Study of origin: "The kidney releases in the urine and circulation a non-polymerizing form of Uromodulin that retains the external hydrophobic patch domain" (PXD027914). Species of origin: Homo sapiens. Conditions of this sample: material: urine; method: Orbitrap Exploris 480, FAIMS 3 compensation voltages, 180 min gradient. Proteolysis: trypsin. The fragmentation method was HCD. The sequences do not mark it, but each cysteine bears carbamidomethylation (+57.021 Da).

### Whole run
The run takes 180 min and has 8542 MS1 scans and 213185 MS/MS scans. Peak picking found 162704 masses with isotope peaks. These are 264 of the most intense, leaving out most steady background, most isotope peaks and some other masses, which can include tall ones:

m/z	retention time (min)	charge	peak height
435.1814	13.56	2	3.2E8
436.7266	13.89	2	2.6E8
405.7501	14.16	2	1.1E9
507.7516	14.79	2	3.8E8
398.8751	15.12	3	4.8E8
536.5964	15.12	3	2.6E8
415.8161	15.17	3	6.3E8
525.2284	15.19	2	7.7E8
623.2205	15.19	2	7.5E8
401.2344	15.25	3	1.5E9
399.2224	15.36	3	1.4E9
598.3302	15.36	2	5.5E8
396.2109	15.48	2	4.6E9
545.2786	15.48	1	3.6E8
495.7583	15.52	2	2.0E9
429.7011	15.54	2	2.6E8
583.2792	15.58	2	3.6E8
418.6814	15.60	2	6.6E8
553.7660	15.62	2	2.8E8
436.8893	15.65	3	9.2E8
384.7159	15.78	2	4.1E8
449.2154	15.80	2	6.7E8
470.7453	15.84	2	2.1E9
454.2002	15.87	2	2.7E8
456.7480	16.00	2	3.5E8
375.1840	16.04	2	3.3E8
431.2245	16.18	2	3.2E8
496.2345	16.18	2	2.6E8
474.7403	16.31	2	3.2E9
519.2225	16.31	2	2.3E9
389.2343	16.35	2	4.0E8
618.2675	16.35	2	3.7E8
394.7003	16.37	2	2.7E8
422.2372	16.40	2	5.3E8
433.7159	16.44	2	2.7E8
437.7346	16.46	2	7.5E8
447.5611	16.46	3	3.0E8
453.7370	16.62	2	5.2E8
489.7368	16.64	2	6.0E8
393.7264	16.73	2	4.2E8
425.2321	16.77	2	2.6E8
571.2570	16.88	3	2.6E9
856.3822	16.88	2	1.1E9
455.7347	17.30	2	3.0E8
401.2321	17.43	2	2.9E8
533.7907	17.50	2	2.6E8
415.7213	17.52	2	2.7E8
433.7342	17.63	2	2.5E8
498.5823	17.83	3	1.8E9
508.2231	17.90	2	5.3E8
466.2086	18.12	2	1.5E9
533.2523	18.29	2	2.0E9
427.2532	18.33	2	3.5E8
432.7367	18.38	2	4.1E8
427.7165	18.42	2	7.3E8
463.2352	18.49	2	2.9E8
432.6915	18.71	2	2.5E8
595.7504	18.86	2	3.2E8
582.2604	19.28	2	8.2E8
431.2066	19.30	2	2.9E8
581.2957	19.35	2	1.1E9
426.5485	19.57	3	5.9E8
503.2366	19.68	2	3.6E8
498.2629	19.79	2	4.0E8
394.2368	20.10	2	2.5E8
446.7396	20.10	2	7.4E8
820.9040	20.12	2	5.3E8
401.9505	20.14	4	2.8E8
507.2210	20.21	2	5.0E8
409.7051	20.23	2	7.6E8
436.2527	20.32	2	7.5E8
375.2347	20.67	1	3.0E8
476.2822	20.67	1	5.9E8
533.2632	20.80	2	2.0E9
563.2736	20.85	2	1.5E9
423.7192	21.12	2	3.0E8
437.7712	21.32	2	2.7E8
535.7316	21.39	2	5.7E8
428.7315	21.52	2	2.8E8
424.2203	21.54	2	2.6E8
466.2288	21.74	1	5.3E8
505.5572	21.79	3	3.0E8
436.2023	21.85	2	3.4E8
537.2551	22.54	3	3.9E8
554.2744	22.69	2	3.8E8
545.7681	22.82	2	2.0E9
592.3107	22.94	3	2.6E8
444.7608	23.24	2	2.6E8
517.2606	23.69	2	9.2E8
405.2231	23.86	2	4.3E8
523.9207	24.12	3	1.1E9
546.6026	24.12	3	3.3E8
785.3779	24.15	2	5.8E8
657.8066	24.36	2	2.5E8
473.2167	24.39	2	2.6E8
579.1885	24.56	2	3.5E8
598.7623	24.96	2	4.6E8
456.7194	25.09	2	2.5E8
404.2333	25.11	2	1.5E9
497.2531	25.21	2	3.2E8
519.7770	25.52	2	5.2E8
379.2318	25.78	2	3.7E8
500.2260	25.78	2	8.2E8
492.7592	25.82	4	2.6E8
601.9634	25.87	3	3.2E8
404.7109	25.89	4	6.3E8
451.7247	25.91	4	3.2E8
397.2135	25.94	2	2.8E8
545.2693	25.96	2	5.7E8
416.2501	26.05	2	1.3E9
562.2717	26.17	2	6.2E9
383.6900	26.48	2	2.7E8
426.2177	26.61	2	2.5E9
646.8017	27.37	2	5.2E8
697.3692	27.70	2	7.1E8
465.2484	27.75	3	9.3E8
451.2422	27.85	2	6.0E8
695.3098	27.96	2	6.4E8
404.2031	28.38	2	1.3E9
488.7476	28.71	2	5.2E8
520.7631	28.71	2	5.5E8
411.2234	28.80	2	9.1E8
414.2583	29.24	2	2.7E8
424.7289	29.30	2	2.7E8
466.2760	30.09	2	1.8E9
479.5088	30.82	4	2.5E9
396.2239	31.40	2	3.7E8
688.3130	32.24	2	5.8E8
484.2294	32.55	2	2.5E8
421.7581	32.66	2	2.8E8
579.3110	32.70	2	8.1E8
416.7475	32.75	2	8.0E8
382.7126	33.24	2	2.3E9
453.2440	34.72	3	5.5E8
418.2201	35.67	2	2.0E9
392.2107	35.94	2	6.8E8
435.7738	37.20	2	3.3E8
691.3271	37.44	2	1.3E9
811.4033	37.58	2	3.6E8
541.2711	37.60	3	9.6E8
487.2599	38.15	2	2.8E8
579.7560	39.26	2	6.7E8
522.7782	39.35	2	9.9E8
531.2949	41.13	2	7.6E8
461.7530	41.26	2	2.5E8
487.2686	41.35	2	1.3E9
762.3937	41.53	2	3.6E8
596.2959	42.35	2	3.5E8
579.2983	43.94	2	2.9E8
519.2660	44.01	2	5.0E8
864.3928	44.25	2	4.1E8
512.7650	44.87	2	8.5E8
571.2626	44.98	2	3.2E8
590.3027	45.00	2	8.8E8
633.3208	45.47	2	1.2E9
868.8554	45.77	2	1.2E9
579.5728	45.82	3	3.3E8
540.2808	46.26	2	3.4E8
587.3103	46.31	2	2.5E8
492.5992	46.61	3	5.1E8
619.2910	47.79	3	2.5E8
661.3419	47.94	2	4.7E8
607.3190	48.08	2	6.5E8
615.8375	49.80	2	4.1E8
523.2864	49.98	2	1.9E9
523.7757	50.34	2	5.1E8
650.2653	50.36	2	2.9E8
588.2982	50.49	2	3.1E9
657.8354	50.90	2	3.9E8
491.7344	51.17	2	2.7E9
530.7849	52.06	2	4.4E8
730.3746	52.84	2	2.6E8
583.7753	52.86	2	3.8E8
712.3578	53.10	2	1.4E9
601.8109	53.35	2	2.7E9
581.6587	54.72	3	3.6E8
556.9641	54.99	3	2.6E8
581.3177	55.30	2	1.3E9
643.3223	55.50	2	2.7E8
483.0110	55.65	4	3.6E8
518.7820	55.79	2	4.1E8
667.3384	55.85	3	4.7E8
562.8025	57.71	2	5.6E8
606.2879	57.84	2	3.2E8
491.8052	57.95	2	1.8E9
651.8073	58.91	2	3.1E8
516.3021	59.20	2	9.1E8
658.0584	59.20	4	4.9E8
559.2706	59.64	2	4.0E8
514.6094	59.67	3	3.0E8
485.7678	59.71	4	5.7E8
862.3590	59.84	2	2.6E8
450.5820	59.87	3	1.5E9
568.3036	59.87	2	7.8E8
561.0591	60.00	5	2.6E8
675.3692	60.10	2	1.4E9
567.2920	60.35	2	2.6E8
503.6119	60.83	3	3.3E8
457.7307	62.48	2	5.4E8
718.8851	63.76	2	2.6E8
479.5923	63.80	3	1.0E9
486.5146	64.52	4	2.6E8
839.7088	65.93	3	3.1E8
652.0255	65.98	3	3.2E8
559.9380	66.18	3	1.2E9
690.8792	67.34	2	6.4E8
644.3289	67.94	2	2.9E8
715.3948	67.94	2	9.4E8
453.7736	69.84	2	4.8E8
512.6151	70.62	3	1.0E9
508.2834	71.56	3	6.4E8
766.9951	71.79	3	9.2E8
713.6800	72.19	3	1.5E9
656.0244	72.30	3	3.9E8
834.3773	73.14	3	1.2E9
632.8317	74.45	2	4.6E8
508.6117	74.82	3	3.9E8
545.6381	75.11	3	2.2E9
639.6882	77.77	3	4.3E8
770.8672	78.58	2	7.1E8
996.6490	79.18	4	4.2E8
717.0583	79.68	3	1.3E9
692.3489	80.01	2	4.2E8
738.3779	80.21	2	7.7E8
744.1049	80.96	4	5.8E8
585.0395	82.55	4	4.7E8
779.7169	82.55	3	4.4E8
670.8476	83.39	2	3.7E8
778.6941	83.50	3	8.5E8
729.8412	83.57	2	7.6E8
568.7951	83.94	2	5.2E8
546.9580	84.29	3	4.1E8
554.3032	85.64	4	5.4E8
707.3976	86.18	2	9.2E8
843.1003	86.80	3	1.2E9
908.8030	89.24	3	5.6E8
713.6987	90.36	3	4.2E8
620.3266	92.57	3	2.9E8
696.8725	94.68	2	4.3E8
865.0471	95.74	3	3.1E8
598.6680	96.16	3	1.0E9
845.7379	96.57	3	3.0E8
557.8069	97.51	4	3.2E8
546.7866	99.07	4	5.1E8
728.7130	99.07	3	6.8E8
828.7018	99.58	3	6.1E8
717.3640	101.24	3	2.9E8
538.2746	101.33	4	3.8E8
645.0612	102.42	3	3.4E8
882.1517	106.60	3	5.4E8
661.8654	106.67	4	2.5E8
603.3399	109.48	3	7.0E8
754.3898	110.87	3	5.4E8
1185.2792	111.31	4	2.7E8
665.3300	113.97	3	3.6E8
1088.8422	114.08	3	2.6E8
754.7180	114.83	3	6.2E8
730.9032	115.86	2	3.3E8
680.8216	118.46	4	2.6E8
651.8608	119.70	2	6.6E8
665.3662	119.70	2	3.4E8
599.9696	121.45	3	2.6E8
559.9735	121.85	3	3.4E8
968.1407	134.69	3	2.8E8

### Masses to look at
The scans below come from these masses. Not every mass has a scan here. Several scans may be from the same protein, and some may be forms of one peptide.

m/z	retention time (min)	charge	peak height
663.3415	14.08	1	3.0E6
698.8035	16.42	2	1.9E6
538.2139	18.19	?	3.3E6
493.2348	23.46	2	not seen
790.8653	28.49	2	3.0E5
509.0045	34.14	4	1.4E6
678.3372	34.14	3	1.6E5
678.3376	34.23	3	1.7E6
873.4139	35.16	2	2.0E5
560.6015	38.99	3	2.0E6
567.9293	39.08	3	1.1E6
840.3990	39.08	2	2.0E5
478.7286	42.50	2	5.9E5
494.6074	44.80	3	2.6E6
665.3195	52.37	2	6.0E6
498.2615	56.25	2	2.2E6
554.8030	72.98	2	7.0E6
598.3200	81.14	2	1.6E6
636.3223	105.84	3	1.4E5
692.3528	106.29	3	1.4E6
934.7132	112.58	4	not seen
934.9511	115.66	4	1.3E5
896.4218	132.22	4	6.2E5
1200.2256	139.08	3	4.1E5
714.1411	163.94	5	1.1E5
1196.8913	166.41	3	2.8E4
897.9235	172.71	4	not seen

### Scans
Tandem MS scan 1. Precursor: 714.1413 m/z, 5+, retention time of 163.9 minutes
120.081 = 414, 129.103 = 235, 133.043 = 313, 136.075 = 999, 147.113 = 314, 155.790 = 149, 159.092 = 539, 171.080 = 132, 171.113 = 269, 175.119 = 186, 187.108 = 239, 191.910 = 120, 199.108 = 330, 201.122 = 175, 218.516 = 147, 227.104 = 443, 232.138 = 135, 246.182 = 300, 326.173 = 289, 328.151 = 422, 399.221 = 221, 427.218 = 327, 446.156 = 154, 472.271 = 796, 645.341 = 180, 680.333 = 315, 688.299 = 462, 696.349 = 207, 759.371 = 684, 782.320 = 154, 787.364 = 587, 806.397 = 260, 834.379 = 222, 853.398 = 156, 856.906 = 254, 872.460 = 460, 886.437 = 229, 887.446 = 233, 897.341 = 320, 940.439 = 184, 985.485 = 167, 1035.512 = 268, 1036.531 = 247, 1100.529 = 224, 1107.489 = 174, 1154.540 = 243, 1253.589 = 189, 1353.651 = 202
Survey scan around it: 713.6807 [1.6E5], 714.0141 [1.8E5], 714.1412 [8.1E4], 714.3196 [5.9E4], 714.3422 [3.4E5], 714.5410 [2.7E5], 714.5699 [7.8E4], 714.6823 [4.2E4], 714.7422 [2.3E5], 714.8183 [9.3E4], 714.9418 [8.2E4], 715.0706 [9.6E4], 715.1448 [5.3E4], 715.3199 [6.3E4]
Likeliest peptide: TPEVTCVVVDVSQDDPEVQFTWYINNEQVR
Certainty: 90%
Runners-up: none
Identified fragments: 175.119 = y1 +R; 645.341 = y5; 759.371 = y6 +N; 872.460 = y7 +I; 1035.512 = y8 +Y; 199.108 = b2 +TP; 328.151 = b3 +E; 427.218 = b4 +V; 688.299 = b6 +TC; 787.364 = b7 +V; 886.437 = b8 +V; 985.485 = b9 +V; 1100.529 = b10 +D; 171.113 = a2; 399.221 = a4; 187.108 = VS internal; 201.122 = VT internal; 227.104 = PE internal; 326.173 = PEV internal; 120.081 = imm(F); 133.043 = imm(C(cam)); 136.075 = imm(Y); 159.092 = imm(W); 887.446 = b8 M+1

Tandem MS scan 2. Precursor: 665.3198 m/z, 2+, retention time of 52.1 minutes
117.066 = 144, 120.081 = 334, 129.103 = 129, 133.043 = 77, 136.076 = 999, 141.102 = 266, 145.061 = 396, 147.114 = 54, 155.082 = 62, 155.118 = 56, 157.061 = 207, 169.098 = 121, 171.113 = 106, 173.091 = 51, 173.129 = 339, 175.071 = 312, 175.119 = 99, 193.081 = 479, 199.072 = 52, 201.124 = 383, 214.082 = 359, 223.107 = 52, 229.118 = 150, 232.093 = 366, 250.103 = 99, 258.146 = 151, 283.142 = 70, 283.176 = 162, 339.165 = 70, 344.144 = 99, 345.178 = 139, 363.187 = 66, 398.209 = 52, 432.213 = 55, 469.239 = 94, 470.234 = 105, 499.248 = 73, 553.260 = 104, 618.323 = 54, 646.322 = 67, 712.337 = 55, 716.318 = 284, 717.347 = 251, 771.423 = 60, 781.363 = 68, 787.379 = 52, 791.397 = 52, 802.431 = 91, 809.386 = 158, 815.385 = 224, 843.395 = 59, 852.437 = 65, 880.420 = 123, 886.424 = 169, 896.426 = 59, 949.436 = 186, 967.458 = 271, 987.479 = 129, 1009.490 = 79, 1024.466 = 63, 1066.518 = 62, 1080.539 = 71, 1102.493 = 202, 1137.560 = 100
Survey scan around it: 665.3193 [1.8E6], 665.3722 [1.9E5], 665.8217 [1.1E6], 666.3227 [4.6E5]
Likeliest peptide: APGKDTFYSLGSS
Certainty: 99%
Runners-up: none
Identified fragments: 193.081 = y2 +SS; 250.103 = y3 +G; 363.187 = y4 +L; 169.098 = b2 +AP; 469.239 = b5 +GKD; 717.347 = b7 +TF; 880.420 = b8 +Y; 967.458 = b9 +S; 1080.539 = b10 +L; 1137.560 = b11 +G; 175.071 = y2-18; 232.093 = y3-18; 345.178 = y4-18; 432.213 = y5-18; 843.395 = y8-18; 553.260 = b6-17; 949.436 = b9-18; 141.102 = a2; 117.066 = GS-28 internal; 145.061 = GS internal; 155.082 = PG internal; 171.113 = LG internal; 173.129 = SL-28 internal; 201.124 = SL internal; 258.146 = SLG internal; 283.176 = PGK internal; 499.248 = PGKDT internal; 646.322 = PGKDTF internal; 120.081 = imm(F); 136.076 = imm(Y)

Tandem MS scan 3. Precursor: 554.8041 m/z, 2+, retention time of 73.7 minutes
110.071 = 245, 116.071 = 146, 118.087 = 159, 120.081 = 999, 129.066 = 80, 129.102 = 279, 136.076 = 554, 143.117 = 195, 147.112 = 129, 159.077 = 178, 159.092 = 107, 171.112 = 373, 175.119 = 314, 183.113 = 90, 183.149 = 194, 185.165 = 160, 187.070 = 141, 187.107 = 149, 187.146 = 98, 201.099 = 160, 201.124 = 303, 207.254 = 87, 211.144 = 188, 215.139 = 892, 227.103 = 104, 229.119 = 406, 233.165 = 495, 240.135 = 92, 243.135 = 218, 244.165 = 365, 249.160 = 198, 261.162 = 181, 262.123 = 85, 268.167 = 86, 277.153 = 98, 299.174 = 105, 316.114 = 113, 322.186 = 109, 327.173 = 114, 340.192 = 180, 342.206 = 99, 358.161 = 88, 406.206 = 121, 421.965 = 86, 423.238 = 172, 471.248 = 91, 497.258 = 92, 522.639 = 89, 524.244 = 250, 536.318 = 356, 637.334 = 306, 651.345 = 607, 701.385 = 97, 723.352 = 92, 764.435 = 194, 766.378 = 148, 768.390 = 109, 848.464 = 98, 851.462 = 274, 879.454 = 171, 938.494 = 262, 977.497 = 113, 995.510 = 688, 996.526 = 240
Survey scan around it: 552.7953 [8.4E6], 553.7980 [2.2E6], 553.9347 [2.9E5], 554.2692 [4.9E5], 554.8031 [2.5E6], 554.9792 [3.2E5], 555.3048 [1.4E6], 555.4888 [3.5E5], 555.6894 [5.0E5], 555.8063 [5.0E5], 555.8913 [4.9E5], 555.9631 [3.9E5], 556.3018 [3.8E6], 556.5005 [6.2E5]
Likeliest peptide: LGSSLDITFR
Certainty: 99%
Runners-up: none
Identified fragments: 175.119 = y1 +R; 322.186 = y2 +F; 423.238 = y3 +T; 536.318 = y4 +I; 651.345 = y5 +D; 764.435 = y6 +L; 851.462 = y7 +S; 938.494 = y8 +S; 995.510 = y9 +G; 171.112 = b2 +LG; 406.206 = y3-17; 977.497 = y9-18; 240.135 = b3-18; 143.117 = a2; 120.081 = imm(F)

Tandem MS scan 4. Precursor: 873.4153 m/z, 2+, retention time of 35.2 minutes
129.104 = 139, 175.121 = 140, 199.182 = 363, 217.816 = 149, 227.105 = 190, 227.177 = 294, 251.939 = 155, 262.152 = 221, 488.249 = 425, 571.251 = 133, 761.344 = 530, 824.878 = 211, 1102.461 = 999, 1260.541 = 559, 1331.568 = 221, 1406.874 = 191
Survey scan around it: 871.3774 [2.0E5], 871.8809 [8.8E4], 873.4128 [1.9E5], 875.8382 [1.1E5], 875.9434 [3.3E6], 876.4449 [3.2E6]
Likeliest peptide: LLSTAGTPEN[+0.9840]GSEPESR
Certainty: 98%
Runners-up: none
Identified fragments: 175.121 = y1 +R; 262.152 = y2 +S; 488.249 = y4 +PE; 761.344 = y7 +GSE; 1102.461 = y10 +PEN[+0.9840]; 1260.541 = y12 +GT; 1331.568 = y13 +A; 227.177 = b2 +LL; 199.182 = a2; 227.105 = PE internal

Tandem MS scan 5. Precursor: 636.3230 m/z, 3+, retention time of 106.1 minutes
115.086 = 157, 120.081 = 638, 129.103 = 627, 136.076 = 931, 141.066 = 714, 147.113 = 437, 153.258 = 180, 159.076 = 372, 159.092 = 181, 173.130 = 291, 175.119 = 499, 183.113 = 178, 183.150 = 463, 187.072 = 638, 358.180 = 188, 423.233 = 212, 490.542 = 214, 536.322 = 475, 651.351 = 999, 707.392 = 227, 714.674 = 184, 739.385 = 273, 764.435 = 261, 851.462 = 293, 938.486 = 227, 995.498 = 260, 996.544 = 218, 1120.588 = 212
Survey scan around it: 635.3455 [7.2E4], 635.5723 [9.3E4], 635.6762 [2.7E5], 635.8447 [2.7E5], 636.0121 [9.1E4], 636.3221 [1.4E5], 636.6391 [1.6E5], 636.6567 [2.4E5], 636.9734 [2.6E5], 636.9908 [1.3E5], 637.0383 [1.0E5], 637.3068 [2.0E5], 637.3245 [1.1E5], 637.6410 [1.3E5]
Relative to scan 3, the neutral mass is about 798.35 Da heavier. Shared peaks include scan 3's y1, y3, y4, y5, y6, y7, y8 and y9.
Likeliest peptide: GKDTFYSLGSSLDITFR
Certainty: 99%
Runners-up: none
Identified fragments: 175.119 = y1 +R; 423.233 = y3 +TF; 536.322 = y4 +I; 651.351 = y5 +D; 764.435 = y6 +L; 851.462 = y7 +S; 938.486 = y8 +S; 995.498 = y9 +G; 120.081 = imm(F); 136.076 = imm(Y)

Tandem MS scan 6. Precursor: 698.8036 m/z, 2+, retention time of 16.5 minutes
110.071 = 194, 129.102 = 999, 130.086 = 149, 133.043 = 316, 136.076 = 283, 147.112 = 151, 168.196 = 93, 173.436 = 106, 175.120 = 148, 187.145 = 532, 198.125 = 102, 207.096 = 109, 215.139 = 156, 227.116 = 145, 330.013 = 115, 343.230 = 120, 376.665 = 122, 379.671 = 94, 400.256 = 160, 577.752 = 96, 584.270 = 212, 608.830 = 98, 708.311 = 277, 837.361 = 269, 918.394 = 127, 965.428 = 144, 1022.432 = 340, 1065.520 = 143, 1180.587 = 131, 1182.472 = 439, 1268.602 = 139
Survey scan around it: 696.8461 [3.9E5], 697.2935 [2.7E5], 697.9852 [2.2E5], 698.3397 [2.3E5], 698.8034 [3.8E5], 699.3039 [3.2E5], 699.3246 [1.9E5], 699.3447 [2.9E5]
Likeliest peptide: TLCGQESTDTER
Certainty: 99%
Runners-up: none
Identified fragments: 175.120 = y1 +R; 708.311 = y6; 837.361 = y7 +E; 965.428 = y8 +Q; 1022.432 = y9 +G; 1182.472 = y10 +C; 215.139 = b2 +TL; 187.145 = a2; 133.043 = imm(C(cam))

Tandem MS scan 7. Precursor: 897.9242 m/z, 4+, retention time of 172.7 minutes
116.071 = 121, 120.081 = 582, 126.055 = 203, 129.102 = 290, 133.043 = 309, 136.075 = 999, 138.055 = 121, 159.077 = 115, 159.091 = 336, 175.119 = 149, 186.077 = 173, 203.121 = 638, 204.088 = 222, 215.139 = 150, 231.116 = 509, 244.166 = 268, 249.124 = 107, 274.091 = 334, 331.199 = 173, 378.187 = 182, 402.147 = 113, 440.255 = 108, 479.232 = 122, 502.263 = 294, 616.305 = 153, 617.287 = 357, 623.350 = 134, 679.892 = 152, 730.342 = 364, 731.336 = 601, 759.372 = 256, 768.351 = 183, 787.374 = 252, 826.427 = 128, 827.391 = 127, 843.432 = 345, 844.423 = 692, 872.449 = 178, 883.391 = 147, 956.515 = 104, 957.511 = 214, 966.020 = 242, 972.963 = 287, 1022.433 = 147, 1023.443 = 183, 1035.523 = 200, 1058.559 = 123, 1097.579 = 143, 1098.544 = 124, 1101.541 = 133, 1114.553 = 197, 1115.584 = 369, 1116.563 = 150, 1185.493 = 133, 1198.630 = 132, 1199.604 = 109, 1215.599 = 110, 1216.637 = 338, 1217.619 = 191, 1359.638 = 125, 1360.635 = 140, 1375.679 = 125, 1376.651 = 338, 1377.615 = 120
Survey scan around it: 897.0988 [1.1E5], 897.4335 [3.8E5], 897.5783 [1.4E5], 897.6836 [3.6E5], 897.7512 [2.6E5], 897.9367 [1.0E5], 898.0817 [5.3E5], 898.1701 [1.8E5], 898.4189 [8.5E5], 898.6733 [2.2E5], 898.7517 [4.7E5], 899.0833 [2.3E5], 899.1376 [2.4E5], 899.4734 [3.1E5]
Likeliest peptide: TPEVTCVVVDVSQDDPEVQFTWYINNEQVR + a sodium ion in place of a proton (+21.982 Da) (site open)
Certainty: 40%
Runners-up: none
Identified fragments: 175.119 = y1 +R; 759.372 = y6; 872.449 = y7 +I; 1035.523 = y8 +Y; 972.963 = y15(2+); 787.374 = b7; 1199.604 = b11; 120.081 = imm(F); 133.043 = imm(C(cam)); 136.075 = imm(Y); 159.091 = imm(W)

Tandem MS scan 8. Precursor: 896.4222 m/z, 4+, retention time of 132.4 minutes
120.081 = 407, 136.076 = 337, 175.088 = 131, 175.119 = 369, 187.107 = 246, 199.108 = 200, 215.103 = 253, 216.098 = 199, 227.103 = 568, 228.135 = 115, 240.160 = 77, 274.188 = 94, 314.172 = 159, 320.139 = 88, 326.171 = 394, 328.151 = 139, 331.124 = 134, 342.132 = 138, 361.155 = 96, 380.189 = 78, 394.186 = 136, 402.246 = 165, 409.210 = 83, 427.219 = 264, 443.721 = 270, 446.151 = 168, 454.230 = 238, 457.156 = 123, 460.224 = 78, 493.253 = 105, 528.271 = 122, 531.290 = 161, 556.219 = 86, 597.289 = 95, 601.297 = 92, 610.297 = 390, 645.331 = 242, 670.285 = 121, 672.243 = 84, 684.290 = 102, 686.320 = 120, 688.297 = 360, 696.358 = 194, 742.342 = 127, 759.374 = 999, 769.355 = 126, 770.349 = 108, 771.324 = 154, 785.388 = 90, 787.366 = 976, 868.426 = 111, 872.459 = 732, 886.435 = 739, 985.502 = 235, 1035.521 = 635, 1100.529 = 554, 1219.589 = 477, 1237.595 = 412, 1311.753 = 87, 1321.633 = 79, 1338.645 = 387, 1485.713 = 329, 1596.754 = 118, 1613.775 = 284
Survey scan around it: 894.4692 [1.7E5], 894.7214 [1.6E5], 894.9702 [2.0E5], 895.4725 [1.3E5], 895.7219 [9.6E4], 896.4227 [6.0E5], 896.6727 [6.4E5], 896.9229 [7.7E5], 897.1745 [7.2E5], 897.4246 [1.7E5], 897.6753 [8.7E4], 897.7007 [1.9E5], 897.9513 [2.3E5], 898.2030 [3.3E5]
Compared with scan 1, this peptide measures about 15.99 Da heavier. The peaks in common include that scan's b8, b9, b10, y1, y5, y6, y7 and y8.
Likeliest peptide: TPEVTCVVVDVSQDDPEVQFTW[+15.9949]YINNEQVR
Certainty: 90%
Runners-up: none
Identified fragments: 175.119 = y1 +R; 274.188 = y2 +V; 402.246 = y3 +Q; 531.290 = y4 +E; 645.331 = y5 +N; 759.374 = y6 +N; 380.189 = y6(2+); 872.459 = y7 +I; 1035.521 = y8 +Y; 1237.595 = y9 +W[+15.9949]; 1338.645 = y10 +T; 1485.713 = y11 +F; 1613.775 = y12 +Q; 199.108 = b2 +TP; 328.151 = b3 +E; 427.219 = b4 +V; 528.271 = b5 +T; 688.297 = b6 +C; 787.366 = b7 +V; 886.435 = b8 +V; 985.502 = b9 +V; 1100.529 = b10 +D; 742.342 = y6-17; 1219.589 = y9-18; 610.297 = y9-18(2+); 1596.754 = y12-17; 409.210 = b4-18; 670.285 = b6-18; 769.355 = b7-18; 868.426 = b8-18; 187.107 = VS internal; 215.103 = VD internal; 216.098 = SQ internal; 227.103 = PE internal; 228.135 = VQ internal; 314.172 = VVD internal; 326.171 = PEV internal; 331.124 = SQD internal; 342.132 = DPE internal; 361.155 = VTC internal; 446.151 = SQDD internal; 454.230 = PEVQ internal; 457.156 = DDPE internal; 460.224 = VTCV internal; 601.297 = PEVQF internal; 686.320 = PEVTCV internal; 120.081 = imm(F); 136.076 = imm(Y)

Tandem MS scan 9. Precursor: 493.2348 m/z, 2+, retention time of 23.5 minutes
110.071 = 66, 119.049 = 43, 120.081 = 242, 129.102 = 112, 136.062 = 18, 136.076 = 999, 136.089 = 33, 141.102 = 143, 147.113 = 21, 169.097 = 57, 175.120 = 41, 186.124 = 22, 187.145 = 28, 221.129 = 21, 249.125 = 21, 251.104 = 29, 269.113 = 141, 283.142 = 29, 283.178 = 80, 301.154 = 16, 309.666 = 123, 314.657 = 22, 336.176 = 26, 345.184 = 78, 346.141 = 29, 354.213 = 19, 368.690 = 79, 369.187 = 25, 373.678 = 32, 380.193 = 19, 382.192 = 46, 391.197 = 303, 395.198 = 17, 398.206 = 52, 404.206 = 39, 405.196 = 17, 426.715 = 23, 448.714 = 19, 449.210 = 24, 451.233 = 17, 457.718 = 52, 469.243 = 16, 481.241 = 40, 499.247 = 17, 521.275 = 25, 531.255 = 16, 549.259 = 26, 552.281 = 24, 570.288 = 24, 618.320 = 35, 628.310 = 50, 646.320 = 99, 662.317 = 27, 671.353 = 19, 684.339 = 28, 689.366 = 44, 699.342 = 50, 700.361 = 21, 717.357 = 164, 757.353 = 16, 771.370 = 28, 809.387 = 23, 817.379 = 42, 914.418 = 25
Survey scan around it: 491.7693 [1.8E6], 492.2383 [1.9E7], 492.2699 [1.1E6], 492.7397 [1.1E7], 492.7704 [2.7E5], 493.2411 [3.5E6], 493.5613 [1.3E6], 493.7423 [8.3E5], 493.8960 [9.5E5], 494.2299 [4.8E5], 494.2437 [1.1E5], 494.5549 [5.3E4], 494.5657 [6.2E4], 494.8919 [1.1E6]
Compared with scan 2, the neutral mass is about 344.17 Da lighter. Shared peaks include that scan's b2, b5 and b7.
Likeliest peptide: APGKDTFYS
Certainty: 99%
Runners-up: none
Identified fragments: 269.113 = y2 +YS; 817.379 = y7; 914.418 = y8 +P; 457.718 = y8(2+); 169.097 = b2 +AP; 354.213 = b4 +GK; 469.243 = b5 +D; 570.288 = b6 +T; 717.357 = b7 +F; 251.104 = y2-18; 448.714 = y8-18(2+); 449.210 = y8-17(2+); 451.233 = b5-18; 552.281 = b6-18; 699.342 = b7-18; 141.102 = a2; 689.366 = a7; 186.124 = GK internal; 221.129 = TF-28 internal; 249.125 = TF internal; 283.178 = PGK internal; 398.206 = PGKD internal; 646.320 = PGKDTF internal; 120.081 = imm(F); 136.076 = imm(Y)

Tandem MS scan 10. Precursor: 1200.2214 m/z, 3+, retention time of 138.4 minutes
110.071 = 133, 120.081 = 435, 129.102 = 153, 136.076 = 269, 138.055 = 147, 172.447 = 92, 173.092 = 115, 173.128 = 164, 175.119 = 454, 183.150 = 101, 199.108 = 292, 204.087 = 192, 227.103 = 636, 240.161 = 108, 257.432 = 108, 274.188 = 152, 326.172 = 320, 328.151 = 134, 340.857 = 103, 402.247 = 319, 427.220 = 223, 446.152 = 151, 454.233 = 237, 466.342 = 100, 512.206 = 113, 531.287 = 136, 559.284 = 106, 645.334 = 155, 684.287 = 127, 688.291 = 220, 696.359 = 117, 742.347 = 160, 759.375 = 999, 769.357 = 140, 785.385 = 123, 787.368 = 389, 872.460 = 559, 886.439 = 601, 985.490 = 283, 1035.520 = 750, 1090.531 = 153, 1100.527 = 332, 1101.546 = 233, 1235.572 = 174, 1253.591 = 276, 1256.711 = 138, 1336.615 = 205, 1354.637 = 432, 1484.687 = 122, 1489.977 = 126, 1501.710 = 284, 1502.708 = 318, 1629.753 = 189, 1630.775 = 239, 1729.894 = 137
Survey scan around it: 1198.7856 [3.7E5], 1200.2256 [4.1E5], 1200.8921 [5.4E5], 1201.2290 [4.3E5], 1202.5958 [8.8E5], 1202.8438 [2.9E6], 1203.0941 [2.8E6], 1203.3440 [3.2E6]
Relative to scan 1, the neutral mass is about 31.97 Da heavier. Recurring here: scan 1's b8, b9, b10, y1, y5, y6, y7 and y8.
Likeliest peptide: TPEVTCVVVDVSQDDPEVQFTW[+31.9898]YINNEQVR
Certainty: 90%
Runners-up: none
Identified fragments: 175.119 = y1 +R; 274.188 = y2 +V; 402.247 = y3 +Q; 531.287 = y4 +E; 645.334 = y5 +N; 759.375 = y6 +N; 872.460 = y7 +I; 1035.520 = y8 +Y; 1253.591 = y9 +W[+31.9898]; 1354.637 = y10 +T; 1501.710 = y11 +F; 1629.753 = y12 +Q; 199.108 = b2 +TP; 328.151 = b3 +E; 427.220 = b4 +V; 688.291 = b6 +TC; 787.368 = b7 +V; 886.439 = b8 +V; 985.490 = b9 +V; 1100.527 = b10 +D; 742.347 = y6-17; 1235.572 = y9-18; 1336.615 = y10-18; 1484.687 = y11-17; 769.357 = b7-18; 227.103 = PE internal; 326.172 = PEV internal; 446.152 = SQDD internal; 454.233 = PEVQ internal; 120.081 = imm(F); 136.076 = imm(Y); 1502.708 = y11 M+1

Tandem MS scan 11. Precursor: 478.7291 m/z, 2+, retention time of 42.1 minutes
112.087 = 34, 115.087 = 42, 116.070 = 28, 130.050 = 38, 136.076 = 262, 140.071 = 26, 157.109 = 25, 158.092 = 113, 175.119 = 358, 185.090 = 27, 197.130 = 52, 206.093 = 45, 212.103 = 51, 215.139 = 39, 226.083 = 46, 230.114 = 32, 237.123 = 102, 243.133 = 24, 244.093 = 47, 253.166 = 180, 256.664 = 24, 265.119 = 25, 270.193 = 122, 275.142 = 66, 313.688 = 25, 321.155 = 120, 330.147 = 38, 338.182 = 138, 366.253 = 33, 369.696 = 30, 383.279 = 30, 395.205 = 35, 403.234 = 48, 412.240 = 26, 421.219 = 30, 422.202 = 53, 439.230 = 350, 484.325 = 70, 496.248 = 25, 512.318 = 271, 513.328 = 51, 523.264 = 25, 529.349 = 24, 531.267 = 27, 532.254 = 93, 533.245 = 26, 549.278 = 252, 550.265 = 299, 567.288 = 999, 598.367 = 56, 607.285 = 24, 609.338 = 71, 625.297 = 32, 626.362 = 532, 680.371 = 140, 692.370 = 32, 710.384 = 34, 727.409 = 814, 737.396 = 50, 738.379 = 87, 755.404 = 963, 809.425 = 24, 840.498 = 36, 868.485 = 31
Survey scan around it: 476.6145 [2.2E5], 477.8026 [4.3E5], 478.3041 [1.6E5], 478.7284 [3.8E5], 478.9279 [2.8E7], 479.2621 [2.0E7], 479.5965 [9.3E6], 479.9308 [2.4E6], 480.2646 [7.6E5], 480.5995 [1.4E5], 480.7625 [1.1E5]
Likeliest peptide: M[+15.9949]ELQTYR
Certainty: 99%
Runners-up: none
Identified fragments: 175.119 = y1 +R; 338.182 = y2 +Y; 439.230 = y3 +T; 567.288 = y4 +Q; 680.371 = y5 +L; 157.109 = y1-18; 158.092 = y1-17; 321.155 = y2-17; 421.219 = y3-18; 422.202 = y3-17; 549.278 = y4-18; 550.265 = y4-17; 275.142 = y4-18(2+); 212.103 = QT-18 internal; 215.139 = EL-28 internal; 230.114 = QT internal; 237.123 = TY-28 internal; 243.133 = EL internal; 265.119 = TY internal; 112.087 = imm(R-17); 136.076 = imm(Y)

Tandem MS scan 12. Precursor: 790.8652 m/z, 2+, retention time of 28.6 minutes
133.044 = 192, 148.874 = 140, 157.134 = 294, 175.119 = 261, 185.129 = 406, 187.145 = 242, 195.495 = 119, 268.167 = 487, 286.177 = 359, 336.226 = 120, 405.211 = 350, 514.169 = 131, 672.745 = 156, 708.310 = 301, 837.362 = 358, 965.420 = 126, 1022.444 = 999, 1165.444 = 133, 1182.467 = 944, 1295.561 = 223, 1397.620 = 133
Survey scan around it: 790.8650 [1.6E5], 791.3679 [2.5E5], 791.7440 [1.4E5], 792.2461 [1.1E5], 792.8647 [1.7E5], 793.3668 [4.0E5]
Compared with scan 6, the neutral mass is about 184.12 Da heavier. Recurring here: scan 6's y1, y6, y7, y8, y9 and y10.
Likeliest peptide: LATLCGQESTDTER
Certainty: 99%
Runners-up: none
Identified fragments: 175.119 = y1 +R; 405.211 = y3 +TE; 708.310 = y6 +STD; 837.362 = y7 +E; 965.420 = y8 +Q; 1022.444 = y9 +G; 1182.467 = y10 +C; 1295.561 = y11 +L; 185.129 = b2 +LA; 286.177 = b3 +T; 1165.444 = y10-17; 268.167 = b3-18; 157.134 = a2; 133.044 = imm(C(cam))

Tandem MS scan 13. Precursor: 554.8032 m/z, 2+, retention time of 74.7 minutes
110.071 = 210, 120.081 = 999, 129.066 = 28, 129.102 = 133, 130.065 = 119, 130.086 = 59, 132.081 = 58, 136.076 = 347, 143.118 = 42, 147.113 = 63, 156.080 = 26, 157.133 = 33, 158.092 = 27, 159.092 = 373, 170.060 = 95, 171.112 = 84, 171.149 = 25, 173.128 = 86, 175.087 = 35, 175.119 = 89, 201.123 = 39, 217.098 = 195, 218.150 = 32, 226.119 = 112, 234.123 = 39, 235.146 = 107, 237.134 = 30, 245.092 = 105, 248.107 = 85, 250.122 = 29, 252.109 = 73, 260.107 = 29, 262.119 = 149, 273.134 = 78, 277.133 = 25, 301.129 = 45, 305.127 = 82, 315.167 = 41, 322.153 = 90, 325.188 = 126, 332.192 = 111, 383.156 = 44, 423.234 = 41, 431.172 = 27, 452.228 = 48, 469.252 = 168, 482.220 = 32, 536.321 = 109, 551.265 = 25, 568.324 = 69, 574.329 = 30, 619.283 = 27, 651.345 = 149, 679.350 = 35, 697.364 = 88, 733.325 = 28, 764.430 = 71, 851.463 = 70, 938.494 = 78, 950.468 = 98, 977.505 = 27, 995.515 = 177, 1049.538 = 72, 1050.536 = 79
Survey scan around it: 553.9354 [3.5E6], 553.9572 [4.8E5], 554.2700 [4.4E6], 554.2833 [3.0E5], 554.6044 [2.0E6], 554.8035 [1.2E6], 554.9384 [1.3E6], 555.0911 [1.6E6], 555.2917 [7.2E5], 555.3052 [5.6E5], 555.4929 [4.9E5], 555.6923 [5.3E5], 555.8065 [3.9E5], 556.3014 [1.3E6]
The same precursor as scan 3. The peaks in common include scan 3's y1, y3, y4, y5, y6, y7, y8 and y9.
Likeliest peptide: LGSSLDITFR
Certainty: 99%
Runners-up: none
Identified fragments: 175.119 = y1 +R; 423.234 = y3 +TF; 536.321 = y4 +I; 651.345 = y5 +D; 764.430 = y6 +L; 851.463 = y7 +S; 938.494 = y8 +S; 995.515 = y9 +G; 171.112 = b2 +LG; 158.092 = y1-17; 977.505 = y9-18; 143.118 = a2; 120.081 = imm(F)

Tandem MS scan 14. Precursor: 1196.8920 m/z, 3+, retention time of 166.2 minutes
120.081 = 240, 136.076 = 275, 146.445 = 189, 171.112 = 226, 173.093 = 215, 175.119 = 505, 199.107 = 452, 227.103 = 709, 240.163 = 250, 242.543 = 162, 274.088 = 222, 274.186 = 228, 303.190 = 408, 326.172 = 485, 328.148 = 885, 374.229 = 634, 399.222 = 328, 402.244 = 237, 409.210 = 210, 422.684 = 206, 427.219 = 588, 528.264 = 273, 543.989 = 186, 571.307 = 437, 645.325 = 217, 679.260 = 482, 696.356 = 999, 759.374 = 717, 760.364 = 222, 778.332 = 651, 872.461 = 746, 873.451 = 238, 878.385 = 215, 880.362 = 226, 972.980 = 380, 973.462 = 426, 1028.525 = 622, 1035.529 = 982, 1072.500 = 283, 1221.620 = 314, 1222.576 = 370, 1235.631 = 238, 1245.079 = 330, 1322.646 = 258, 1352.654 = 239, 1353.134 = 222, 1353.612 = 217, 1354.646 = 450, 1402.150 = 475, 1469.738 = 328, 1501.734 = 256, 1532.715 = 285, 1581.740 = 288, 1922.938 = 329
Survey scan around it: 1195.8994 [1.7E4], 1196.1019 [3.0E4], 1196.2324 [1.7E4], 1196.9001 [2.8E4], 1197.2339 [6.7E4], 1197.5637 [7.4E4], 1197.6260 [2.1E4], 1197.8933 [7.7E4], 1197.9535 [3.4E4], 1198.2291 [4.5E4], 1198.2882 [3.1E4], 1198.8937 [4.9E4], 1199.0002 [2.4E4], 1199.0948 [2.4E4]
Against scan 1, this peptide measures about 21.98 Da heavier. Shared peaks include that scan's b2, b3, b4, y1, y6, y7 and y8.
Likeliest peptide: TPEVTCVVVDVSQDDPEVQFTWYINNEQVR with a sodium ion in place of a proton (+21.982 Da) (unlocalised)
Certainty: 90%
Runners-up: none
Identified fragments: 175.119 = y1 +R; 274.186 = y2 +V; 402.244 = y3 +Q; 645.325 = y5 +NE; 759.374 = y6 +N; 872.461 = y7 +I; 1035.529 = y8 +Y; 1221.620 = y9 +W; 1322.646 = y10 +T; 1469.738 = y11 +F; 972.980 = y15(2+); 1245.079 = y20(2+); 1581.740 = y26(2+); 199.107 = b2 +TP; 328.148 = b3 +E; 427.219 = b4 +V; 528.264 = b5 +T; 409.210 = b4-18; 171.112 = a2; 399.222 = a4; 227.103 = PE internal; 326.172 = PEV internal; 120.081 = imm(F); 136.076 = imm(Y)

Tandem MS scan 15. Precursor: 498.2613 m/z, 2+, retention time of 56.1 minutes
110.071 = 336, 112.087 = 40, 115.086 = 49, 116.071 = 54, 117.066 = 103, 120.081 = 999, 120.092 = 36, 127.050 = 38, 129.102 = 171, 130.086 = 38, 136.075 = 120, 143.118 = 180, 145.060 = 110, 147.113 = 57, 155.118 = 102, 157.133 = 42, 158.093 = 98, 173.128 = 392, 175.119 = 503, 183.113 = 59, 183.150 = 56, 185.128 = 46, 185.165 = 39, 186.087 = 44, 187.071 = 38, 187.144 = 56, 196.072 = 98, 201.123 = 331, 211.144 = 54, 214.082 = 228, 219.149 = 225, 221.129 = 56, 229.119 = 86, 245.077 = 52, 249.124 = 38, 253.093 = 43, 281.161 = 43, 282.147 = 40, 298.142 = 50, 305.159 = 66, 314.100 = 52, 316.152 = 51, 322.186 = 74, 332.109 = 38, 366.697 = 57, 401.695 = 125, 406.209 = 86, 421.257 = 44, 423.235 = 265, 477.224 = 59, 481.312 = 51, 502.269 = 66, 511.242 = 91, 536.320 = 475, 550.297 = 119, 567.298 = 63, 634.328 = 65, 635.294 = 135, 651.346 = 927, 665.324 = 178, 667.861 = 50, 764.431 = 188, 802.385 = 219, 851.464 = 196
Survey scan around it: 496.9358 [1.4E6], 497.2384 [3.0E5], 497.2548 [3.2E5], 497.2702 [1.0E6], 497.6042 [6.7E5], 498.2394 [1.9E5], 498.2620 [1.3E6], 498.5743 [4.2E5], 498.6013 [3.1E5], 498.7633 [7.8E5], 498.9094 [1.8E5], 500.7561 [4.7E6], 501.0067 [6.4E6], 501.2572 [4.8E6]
Compared with scan 13, the neutral mass is about 113.08 Da lighter. The peaks in common include scan 13's y1, y3, y4, y5, y6 and y7.
Likeliest peptide: GSSLDITFR
Certainty: 99%
Runners-up: none
Identified fragments: 175.119 = y1 +R; 322.186 = y2 +F; 423.235 = y3 +T; 536.320 = y4 +I; 651.346 = y5 +D; 764.431 = y6 +L; 851.464 = y7 +S; 145.060 = b2 +GS; 158.093 = y1-17; 305.159 = y2-17; 406.209 = y3-17; 127.050 = b2-18; 214.082 = b3-18; 117.066 = a2; 173.128 = SL-28 internal; 183.113 = SL-18 internal; 201.123 = SL internal; 221.129 = TF-28 internal; 229.119 = LD internal; 249.124 = TF internal; 298.142 = SLD-18 internal; 316.152 = SLD internal; 112.087 = imm(R-17); 120.081 = imm(F)

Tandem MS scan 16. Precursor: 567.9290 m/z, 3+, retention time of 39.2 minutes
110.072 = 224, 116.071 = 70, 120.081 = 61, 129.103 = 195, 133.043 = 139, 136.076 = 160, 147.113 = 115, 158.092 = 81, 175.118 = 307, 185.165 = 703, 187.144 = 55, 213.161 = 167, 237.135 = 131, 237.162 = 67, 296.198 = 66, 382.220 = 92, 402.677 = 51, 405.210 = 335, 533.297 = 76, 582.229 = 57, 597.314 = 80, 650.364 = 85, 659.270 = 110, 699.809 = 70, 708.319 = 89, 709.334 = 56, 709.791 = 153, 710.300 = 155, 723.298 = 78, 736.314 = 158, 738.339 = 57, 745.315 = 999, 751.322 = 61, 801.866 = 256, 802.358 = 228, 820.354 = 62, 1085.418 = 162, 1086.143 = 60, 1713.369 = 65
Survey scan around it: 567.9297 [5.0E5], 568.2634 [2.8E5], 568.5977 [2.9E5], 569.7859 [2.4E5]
Relative to scan 12, this peptide measures about 121.05 Da heavier. Shared peaks include scan 12's y1, y3 and y6.
Likeliest peptide: VLATLCGQESTDTER + a sodium ion in place of a proton (+21.982 Da) (site open)
Certainty: 90%
Runners-up: none
Identified fragments: 175.118 = y1 +R; 405.210 = y3 +TE; 708.319 = y6 +STD; 659.270 = y11(2+); 709.791 = y12(2+) +T; 745.315 = y13(2+) +A; 801.866 = y14(2+) +L; 213.161 = b2 +VL; 158.092 = y1-17; 736.314 = y13-18(2+); 185.165 = a2; 133.043 = imm(C(cam)); 710.300 = y12(2+) M+1

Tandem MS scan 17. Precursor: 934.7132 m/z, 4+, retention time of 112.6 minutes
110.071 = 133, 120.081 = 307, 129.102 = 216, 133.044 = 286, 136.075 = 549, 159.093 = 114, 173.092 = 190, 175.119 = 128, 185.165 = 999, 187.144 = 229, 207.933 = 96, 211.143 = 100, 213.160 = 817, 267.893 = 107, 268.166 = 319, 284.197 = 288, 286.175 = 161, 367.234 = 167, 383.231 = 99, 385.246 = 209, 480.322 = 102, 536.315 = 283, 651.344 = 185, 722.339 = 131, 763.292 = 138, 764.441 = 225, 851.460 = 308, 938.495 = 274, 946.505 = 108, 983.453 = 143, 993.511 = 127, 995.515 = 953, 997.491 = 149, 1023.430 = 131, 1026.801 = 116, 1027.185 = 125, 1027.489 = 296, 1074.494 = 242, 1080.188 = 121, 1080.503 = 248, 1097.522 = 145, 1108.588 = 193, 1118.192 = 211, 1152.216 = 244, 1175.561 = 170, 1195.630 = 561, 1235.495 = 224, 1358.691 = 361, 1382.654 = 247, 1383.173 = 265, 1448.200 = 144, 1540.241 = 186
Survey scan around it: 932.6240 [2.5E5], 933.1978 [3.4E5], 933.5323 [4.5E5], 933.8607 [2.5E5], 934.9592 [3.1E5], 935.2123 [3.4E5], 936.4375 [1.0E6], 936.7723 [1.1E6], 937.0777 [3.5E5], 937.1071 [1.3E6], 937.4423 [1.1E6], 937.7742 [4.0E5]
Relative to scan 5, this peptide measures about 1828.88 Da heavier. The peaks in common include scan 5's y1, y4, y5, y6, y7, y8 and y9.
Likeliest peptide: VLATLCGQESTDTERAPGKDTFYSLGSSLDITFR
Certainty: 90%
Runners-up: none
Identified fragments: 175.119 = y1 +R; 536.315 = y4 +ITF; 651.344 = y5 +D; 764.441 = y6 +L; 851.460 = y7 +S; 938.495 = y8 +S; 995.515 = y9 +G; 1108.588 = y10 +L; 1195.630 = y11 +S; 1358.691 = y12 +Y; 1382.654 = y25(2+); 1080.188 = y29(3+); 213.160 = b2 +VL; 284.197 = b3 +A; 385.246 = b4 +T; 993.511 = y18-18(2+); 367.234 = b4-18; 480.322 = b5-18; 185.165 = a2; 173.092 = AT internal; 268.166 = LAT-18 internal; 286.175 = LAT internal; 120.081 = imm(F); 133.044 = imm(C(cam)); 136.075 = imm(Y)

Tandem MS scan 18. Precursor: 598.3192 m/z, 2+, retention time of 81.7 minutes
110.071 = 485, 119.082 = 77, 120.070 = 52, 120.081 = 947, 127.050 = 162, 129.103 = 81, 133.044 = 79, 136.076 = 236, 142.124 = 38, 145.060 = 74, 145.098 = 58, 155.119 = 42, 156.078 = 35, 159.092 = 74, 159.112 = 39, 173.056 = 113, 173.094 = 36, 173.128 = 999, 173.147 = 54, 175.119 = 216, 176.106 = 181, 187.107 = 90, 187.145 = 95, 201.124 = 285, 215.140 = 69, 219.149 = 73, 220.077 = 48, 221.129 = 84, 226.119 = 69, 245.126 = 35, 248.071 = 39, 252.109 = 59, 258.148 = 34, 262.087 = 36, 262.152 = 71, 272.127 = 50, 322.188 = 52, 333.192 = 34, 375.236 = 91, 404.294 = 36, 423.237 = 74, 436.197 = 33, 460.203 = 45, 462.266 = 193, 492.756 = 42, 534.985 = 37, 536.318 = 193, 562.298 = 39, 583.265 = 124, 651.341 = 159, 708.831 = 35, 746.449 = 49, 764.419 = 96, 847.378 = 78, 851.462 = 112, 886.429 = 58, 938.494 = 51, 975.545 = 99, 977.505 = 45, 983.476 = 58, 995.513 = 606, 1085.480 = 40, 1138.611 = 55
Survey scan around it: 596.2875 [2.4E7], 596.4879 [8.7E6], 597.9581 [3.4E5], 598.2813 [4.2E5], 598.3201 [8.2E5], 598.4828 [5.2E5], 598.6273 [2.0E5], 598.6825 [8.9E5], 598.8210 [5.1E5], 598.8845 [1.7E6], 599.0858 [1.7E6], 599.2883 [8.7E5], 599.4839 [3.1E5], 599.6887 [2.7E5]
Relative to scan 3, the neutral mass is about 87.03 Da heavier. The peaks in common include scan 3's y1, y2, y3, y4, y5, y7, y8 and y9. Shifted by that mass: scan 3's b2 to 258.148 (b3 here).
Likeliest peptide: SLGSSLDITFR
Certainty: 99%
Runners-up: none
Identified fragments: 175.119 = y1 +R; 322.188 = y2 +F; 423.237 = y3 +T; 536.318 = y4 +I; 651.341 = y5 +D; 851.462 = y7 +SL; 938.494 = y8 +S; 995.513 = y9 +G; 201.124 = b2 +SL; 258.148 = b3 +G; 977.505 = y9-18; 173.128 = a2; 127.050 = GS-18 internal; 145.060 = GS internal; 187.145 = IT-28 internal; 215.140 = IT internal; 120.081 = imm(F)

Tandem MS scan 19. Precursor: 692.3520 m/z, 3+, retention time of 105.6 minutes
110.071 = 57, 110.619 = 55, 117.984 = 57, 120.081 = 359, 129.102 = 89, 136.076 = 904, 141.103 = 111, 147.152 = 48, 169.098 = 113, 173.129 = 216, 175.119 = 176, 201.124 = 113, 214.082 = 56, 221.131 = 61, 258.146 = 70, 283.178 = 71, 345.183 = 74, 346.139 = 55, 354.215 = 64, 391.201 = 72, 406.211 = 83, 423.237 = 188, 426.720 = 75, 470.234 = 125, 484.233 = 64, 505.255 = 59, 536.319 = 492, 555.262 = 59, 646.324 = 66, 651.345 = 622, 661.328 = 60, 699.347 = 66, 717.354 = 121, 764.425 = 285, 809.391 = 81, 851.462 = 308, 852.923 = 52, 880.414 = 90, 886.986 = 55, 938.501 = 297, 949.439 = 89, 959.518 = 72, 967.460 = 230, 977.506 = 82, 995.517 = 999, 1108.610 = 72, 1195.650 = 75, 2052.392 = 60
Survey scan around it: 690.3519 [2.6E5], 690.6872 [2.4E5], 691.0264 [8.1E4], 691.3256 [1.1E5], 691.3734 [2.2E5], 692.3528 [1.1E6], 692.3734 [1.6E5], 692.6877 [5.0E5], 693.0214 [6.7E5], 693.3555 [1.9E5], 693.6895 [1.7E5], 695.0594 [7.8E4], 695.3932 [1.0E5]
Compared with scan 5, the neutral mass is about 168.09 Da heavier. Shared peaks include scan 5's y1, y3, y4, y5, y6, y7, y8 and y9.
Likeliest peptide: APGKDTFYSLGSSLDITFR
Certainty: 99%
Runners-up: none
Identified fragments: 175.119 = y1 +R; 423.237 = y3 +TF; 536.319 = y4 +I; 651.345 = y5 +D; 764.425 = y6 +L; 851.462 = y7 +S; 938.501 = y8 +S; 995.517 = y9 +G; 1108.610 = y10 +L; 1195.650 = y11 +S; 169.098 = b2 +AP; 354.215 = b4 +GK; 717.354 = b7 +DTF; 880.414 = b8 +Y; 967.460 = b9 +S; 484.233 = b9(2+); 406.211 = y3-17; 977.506 = y9-18; 852.923 = y15-17(2+); 699.347 = b7-18; 949.439 = b9-18; 141.103 = a2; 173.129 = SL-28 internal; 201.124 = SL internal; 258.146 = SLG internal; 283.178 = PGK internal; 646.324 = PGKDTF internal; 120.081 = imm(F); 136.076 = imm(Y)

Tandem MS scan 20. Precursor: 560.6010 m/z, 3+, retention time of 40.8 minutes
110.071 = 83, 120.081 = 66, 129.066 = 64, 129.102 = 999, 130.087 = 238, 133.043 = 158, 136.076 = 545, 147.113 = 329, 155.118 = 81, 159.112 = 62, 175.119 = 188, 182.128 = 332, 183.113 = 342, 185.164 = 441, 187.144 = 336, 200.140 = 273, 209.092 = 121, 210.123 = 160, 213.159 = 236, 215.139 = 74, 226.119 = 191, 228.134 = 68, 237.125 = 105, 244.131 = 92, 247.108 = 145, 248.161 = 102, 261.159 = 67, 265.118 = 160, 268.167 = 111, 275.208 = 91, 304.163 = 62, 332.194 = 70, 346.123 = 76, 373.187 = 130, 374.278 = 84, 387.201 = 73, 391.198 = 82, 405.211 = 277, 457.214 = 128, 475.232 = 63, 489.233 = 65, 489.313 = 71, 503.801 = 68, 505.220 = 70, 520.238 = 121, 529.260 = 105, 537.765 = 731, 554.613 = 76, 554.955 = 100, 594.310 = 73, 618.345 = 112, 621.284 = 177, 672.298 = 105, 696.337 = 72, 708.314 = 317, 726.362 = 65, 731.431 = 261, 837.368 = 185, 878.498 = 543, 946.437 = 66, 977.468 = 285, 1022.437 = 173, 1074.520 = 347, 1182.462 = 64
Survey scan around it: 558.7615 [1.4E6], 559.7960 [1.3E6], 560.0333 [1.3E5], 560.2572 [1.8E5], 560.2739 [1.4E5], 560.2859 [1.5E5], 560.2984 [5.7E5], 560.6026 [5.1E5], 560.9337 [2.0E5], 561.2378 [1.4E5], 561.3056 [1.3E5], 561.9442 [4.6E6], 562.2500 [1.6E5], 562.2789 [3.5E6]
Against scan 16, the neutral mass is about 21.98 Da lighter. Shared peaks include that scan's b2, y1, y3 and y6.
Likeliest peptide: VLATLCGQESTDTER
Certainty: 99%
Runners-up: none
Identified fragments: 175.119 = y1 +R; 304.163 = y2 +E; 405.211 = y3 +T; 520.238 = y4 +D; 621.284 = y5 +T; 708.314 = y6 +S; 837.368 = y7 +E; 1022.437 = y9 +GQ; 1182.462 = y10 +C; 213.159 = b2 +VL; 387.201 = y3-18; 185.164 = a2; 346.123 = DTE internal; 133.043 = imm(C(cam))

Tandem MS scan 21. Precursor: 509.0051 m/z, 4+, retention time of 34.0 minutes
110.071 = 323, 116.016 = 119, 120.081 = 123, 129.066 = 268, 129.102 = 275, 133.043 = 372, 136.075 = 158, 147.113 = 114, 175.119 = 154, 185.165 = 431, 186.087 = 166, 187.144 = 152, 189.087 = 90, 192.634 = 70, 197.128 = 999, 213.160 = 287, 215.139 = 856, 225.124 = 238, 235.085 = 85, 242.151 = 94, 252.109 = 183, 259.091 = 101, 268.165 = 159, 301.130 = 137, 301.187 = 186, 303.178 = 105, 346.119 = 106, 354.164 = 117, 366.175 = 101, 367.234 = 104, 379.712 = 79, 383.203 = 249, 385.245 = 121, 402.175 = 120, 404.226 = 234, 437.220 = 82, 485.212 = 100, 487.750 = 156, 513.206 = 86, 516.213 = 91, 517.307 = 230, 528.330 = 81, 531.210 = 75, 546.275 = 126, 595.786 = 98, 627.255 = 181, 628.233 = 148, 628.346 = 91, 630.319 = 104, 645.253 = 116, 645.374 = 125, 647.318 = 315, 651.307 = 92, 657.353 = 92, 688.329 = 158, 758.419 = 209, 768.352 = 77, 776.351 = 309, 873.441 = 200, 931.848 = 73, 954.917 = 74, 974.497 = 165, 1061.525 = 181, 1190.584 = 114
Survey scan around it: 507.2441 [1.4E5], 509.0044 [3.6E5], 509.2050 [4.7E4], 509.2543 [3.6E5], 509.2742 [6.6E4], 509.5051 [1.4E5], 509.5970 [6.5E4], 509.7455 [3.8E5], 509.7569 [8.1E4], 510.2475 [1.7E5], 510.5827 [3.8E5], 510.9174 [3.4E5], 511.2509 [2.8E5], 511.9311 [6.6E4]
Relative to scan 20, the neutral mass is about 353.21 Da heavier. Shared peaks include that scan's b2. Shifted by that mass: that scan's y1 to 528.330 (y5 here), y3 to 758.419 (y7 here), y4 to 873.441 (y8 here), y5 to 974.497 (y9 here), y6 to 1061.525 (y10 here).
Likeliest peptide: VLATLCGQESTDTERAPGK
Certainty: 99%
Runners-up: none
Identified fragments: 147.113 = y1 +K; 301.187 = y3 +PG; 528.330 = y5 +RA; 758.419 = y7 +TE; 379.712 = y7(2+); 873.441 = y8 +D; 437.220 = y8(2+); 974.497 = y9 +T; 487.750 = y9(2+); 1061.525 = y10 +S; 1190.584 = y11 +E; 595.786 = y11(2+); 688.329 = y13(2+) +GQ; 768.352 = y14(2+) +C; 213.160 = b2 +VL; 385.245 = b4 +AT; 129.102 = y1-18; 651.307 = y12-17(2+); 367.234 = b4-18; 185.165 = a2; 346.119 = CGQ internal; 133.043 = imm(C(cam))

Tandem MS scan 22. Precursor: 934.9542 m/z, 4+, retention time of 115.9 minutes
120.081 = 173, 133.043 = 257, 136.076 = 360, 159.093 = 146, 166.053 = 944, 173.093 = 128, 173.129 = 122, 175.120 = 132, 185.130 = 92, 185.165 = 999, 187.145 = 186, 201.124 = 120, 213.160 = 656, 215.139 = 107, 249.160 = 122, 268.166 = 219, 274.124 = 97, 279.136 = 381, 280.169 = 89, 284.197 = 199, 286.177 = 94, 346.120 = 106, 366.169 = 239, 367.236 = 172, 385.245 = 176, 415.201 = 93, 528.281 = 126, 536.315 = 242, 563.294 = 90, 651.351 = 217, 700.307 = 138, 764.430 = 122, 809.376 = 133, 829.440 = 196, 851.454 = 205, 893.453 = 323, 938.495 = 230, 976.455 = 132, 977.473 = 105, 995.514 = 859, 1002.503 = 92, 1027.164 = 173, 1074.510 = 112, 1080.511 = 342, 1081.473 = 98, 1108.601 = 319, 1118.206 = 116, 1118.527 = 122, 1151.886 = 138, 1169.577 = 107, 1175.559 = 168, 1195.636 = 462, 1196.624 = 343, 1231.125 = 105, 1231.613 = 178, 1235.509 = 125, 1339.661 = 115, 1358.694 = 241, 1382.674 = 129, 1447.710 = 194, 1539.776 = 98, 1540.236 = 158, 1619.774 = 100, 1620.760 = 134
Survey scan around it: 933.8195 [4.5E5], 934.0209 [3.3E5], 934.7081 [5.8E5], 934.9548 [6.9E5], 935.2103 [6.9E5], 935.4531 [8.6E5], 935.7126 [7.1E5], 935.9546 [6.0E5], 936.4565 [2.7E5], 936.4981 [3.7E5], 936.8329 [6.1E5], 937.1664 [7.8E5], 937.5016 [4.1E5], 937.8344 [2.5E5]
Relative to scan 17, the neutral mass is about 0.96 Da heavier. The peaks in common include that scan's y6, y7, y8, y9, y10, y11, y12 and y25(2+). Shifted by that mass, divided by the ion's charge: that scan's y29(3+) to 1080.511.
Likeliest peptide: VLATLCGQ[+0.9840]ESTDTERAPGKDTFYSLGSSLDITFR
Certainty: 80%
Runners-up: VLATLCGQESTDTER[+0.9840]APGKDTFYSLGSSLDITFR (5%)
Identified fragments, taking the likeliest candidate: 175.120 = y1 +R; 536.315 = y4 +ITF; 651.351 = y5 +D; 764.430 = y6 +L; 851.454 = y7 +S; 938.495 = y8 +S; 995.514 = y9 +G; 1108.601 = y10 +L; 1195.636 = y11 +S; 1358.694 = y12 +Y; 1002.503 = y18(2+); 1231.125 = y22(2+); 1382.674 = y25(2+) +STD; 1540.236 = y28(2+) +GQ[+0.9840]E; 1027.164 = y28(3+); 1080.511 = y29(3+) +C; 1118.206 = y30(3+) +L; 1151.886 = y31(3+) +T; 1175.559 = y32(3+) +A; 213.160 = b2 +VL; 284.197 = b3 +A; 385.245 = b4 +T; 367.236 = b4-18; 185.165 = a2; 173.093 = AT internal; 173.129 = SL-28 internal; 185.130 = LA internal; 187.145 = TL-28 internal; 201.124 = SL internal; 215.139 = TL internal; 268.166 = LAT-18 internal; 274.124 = LC internal; 286.177 = LAT internal; 120.081 = imm(F); 133.043 = imm(C(cam)); 136.076 = imm(Y)

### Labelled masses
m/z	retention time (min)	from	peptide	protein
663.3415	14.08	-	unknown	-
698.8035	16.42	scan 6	TLCGQESTDTER	MASP2
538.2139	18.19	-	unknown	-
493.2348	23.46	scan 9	APGKDTFYS	MASP2
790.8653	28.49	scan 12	LATLCGQESTDTER	MASP2
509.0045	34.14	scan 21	VLATLCGQESTDTERAPGK	MASP2
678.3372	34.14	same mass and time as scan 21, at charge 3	VLATLCGQESTDTERAPGK	MASP2
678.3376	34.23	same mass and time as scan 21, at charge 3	VLATLCGQESTDTERAPGK	MASP2
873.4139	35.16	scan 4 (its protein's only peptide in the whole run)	LLSTAGTPEN[+0.9840]GSEPESR	PKD1 (rests on one peptide)
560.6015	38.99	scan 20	VLATLCGQESTDTER	MASP2
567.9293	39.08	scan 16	VLATLCGQESTDTER and a sodium ion in place of a proton (+21.982 Da), position not fixed by the fragments	MASP2
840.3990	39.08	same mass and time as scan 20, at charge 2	VLATLCGQESTDTER	MASP2
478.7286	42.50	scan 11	M[+15.9949]ELQTYR	PDHA1 (or a close relative)
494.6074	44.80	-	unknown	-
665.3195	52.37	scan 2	APGKDTFYSLGSS	MASP2
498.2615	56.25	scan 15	GSSLDITFR	MASP2
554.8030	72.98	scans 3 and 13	LGSSLDITFR	MASP2
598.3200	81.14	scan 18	SLGSSLDITFR	MASP2
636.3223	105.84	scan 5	GKDTFYSLGSSLDITFR	MASP2
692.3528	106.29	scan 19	APGKDTFYSLGSSLDITFR	MASP2
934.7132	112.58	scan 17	VLATLCGQESTDTERAPGKDTFYSLGSSLDITFR	MASP2
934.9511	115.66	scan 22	VLATLCGQ[+0.9840]ESTDTERAPGKDTFYSLGSSLDITFR (site uncertain)	MASP2
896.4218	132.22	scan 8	TPEVTCVVVDVSQDDPEVQFTW[+15.9949]YINNEQVR	-
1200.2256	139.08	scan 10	TPEVTCVVVDVSQDDPEVQFTW[+31.9898]YINNEQVR	-
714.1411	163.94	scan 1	TPEVTCVVVDVSQDDPEVQFTWYINNEQVR	-
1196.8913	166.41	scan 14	TPEVTCVVVDVSQDDPEVQFTWYINNEQVR, carrying a sodium ion in place of a proton (+21.982 Da) at an undetermined site	-
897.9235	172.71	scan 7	TPEVTCVVVDVSQDDPEVQFTWYINNEQVR with a sodium ion in place of a proton (+21.982 Da) (unlocalised) (only a guess)	-

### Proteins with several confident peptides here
- Scans 2, 3, 5, 6, 9, 12, 13, 15, 16, 17, 18, 19, 20, 21 and 22: 12 peptides of Mannan-binding lectin serine protease 2 (MASP2, O00187). These scans cover residues 85-118 of its 686 residues.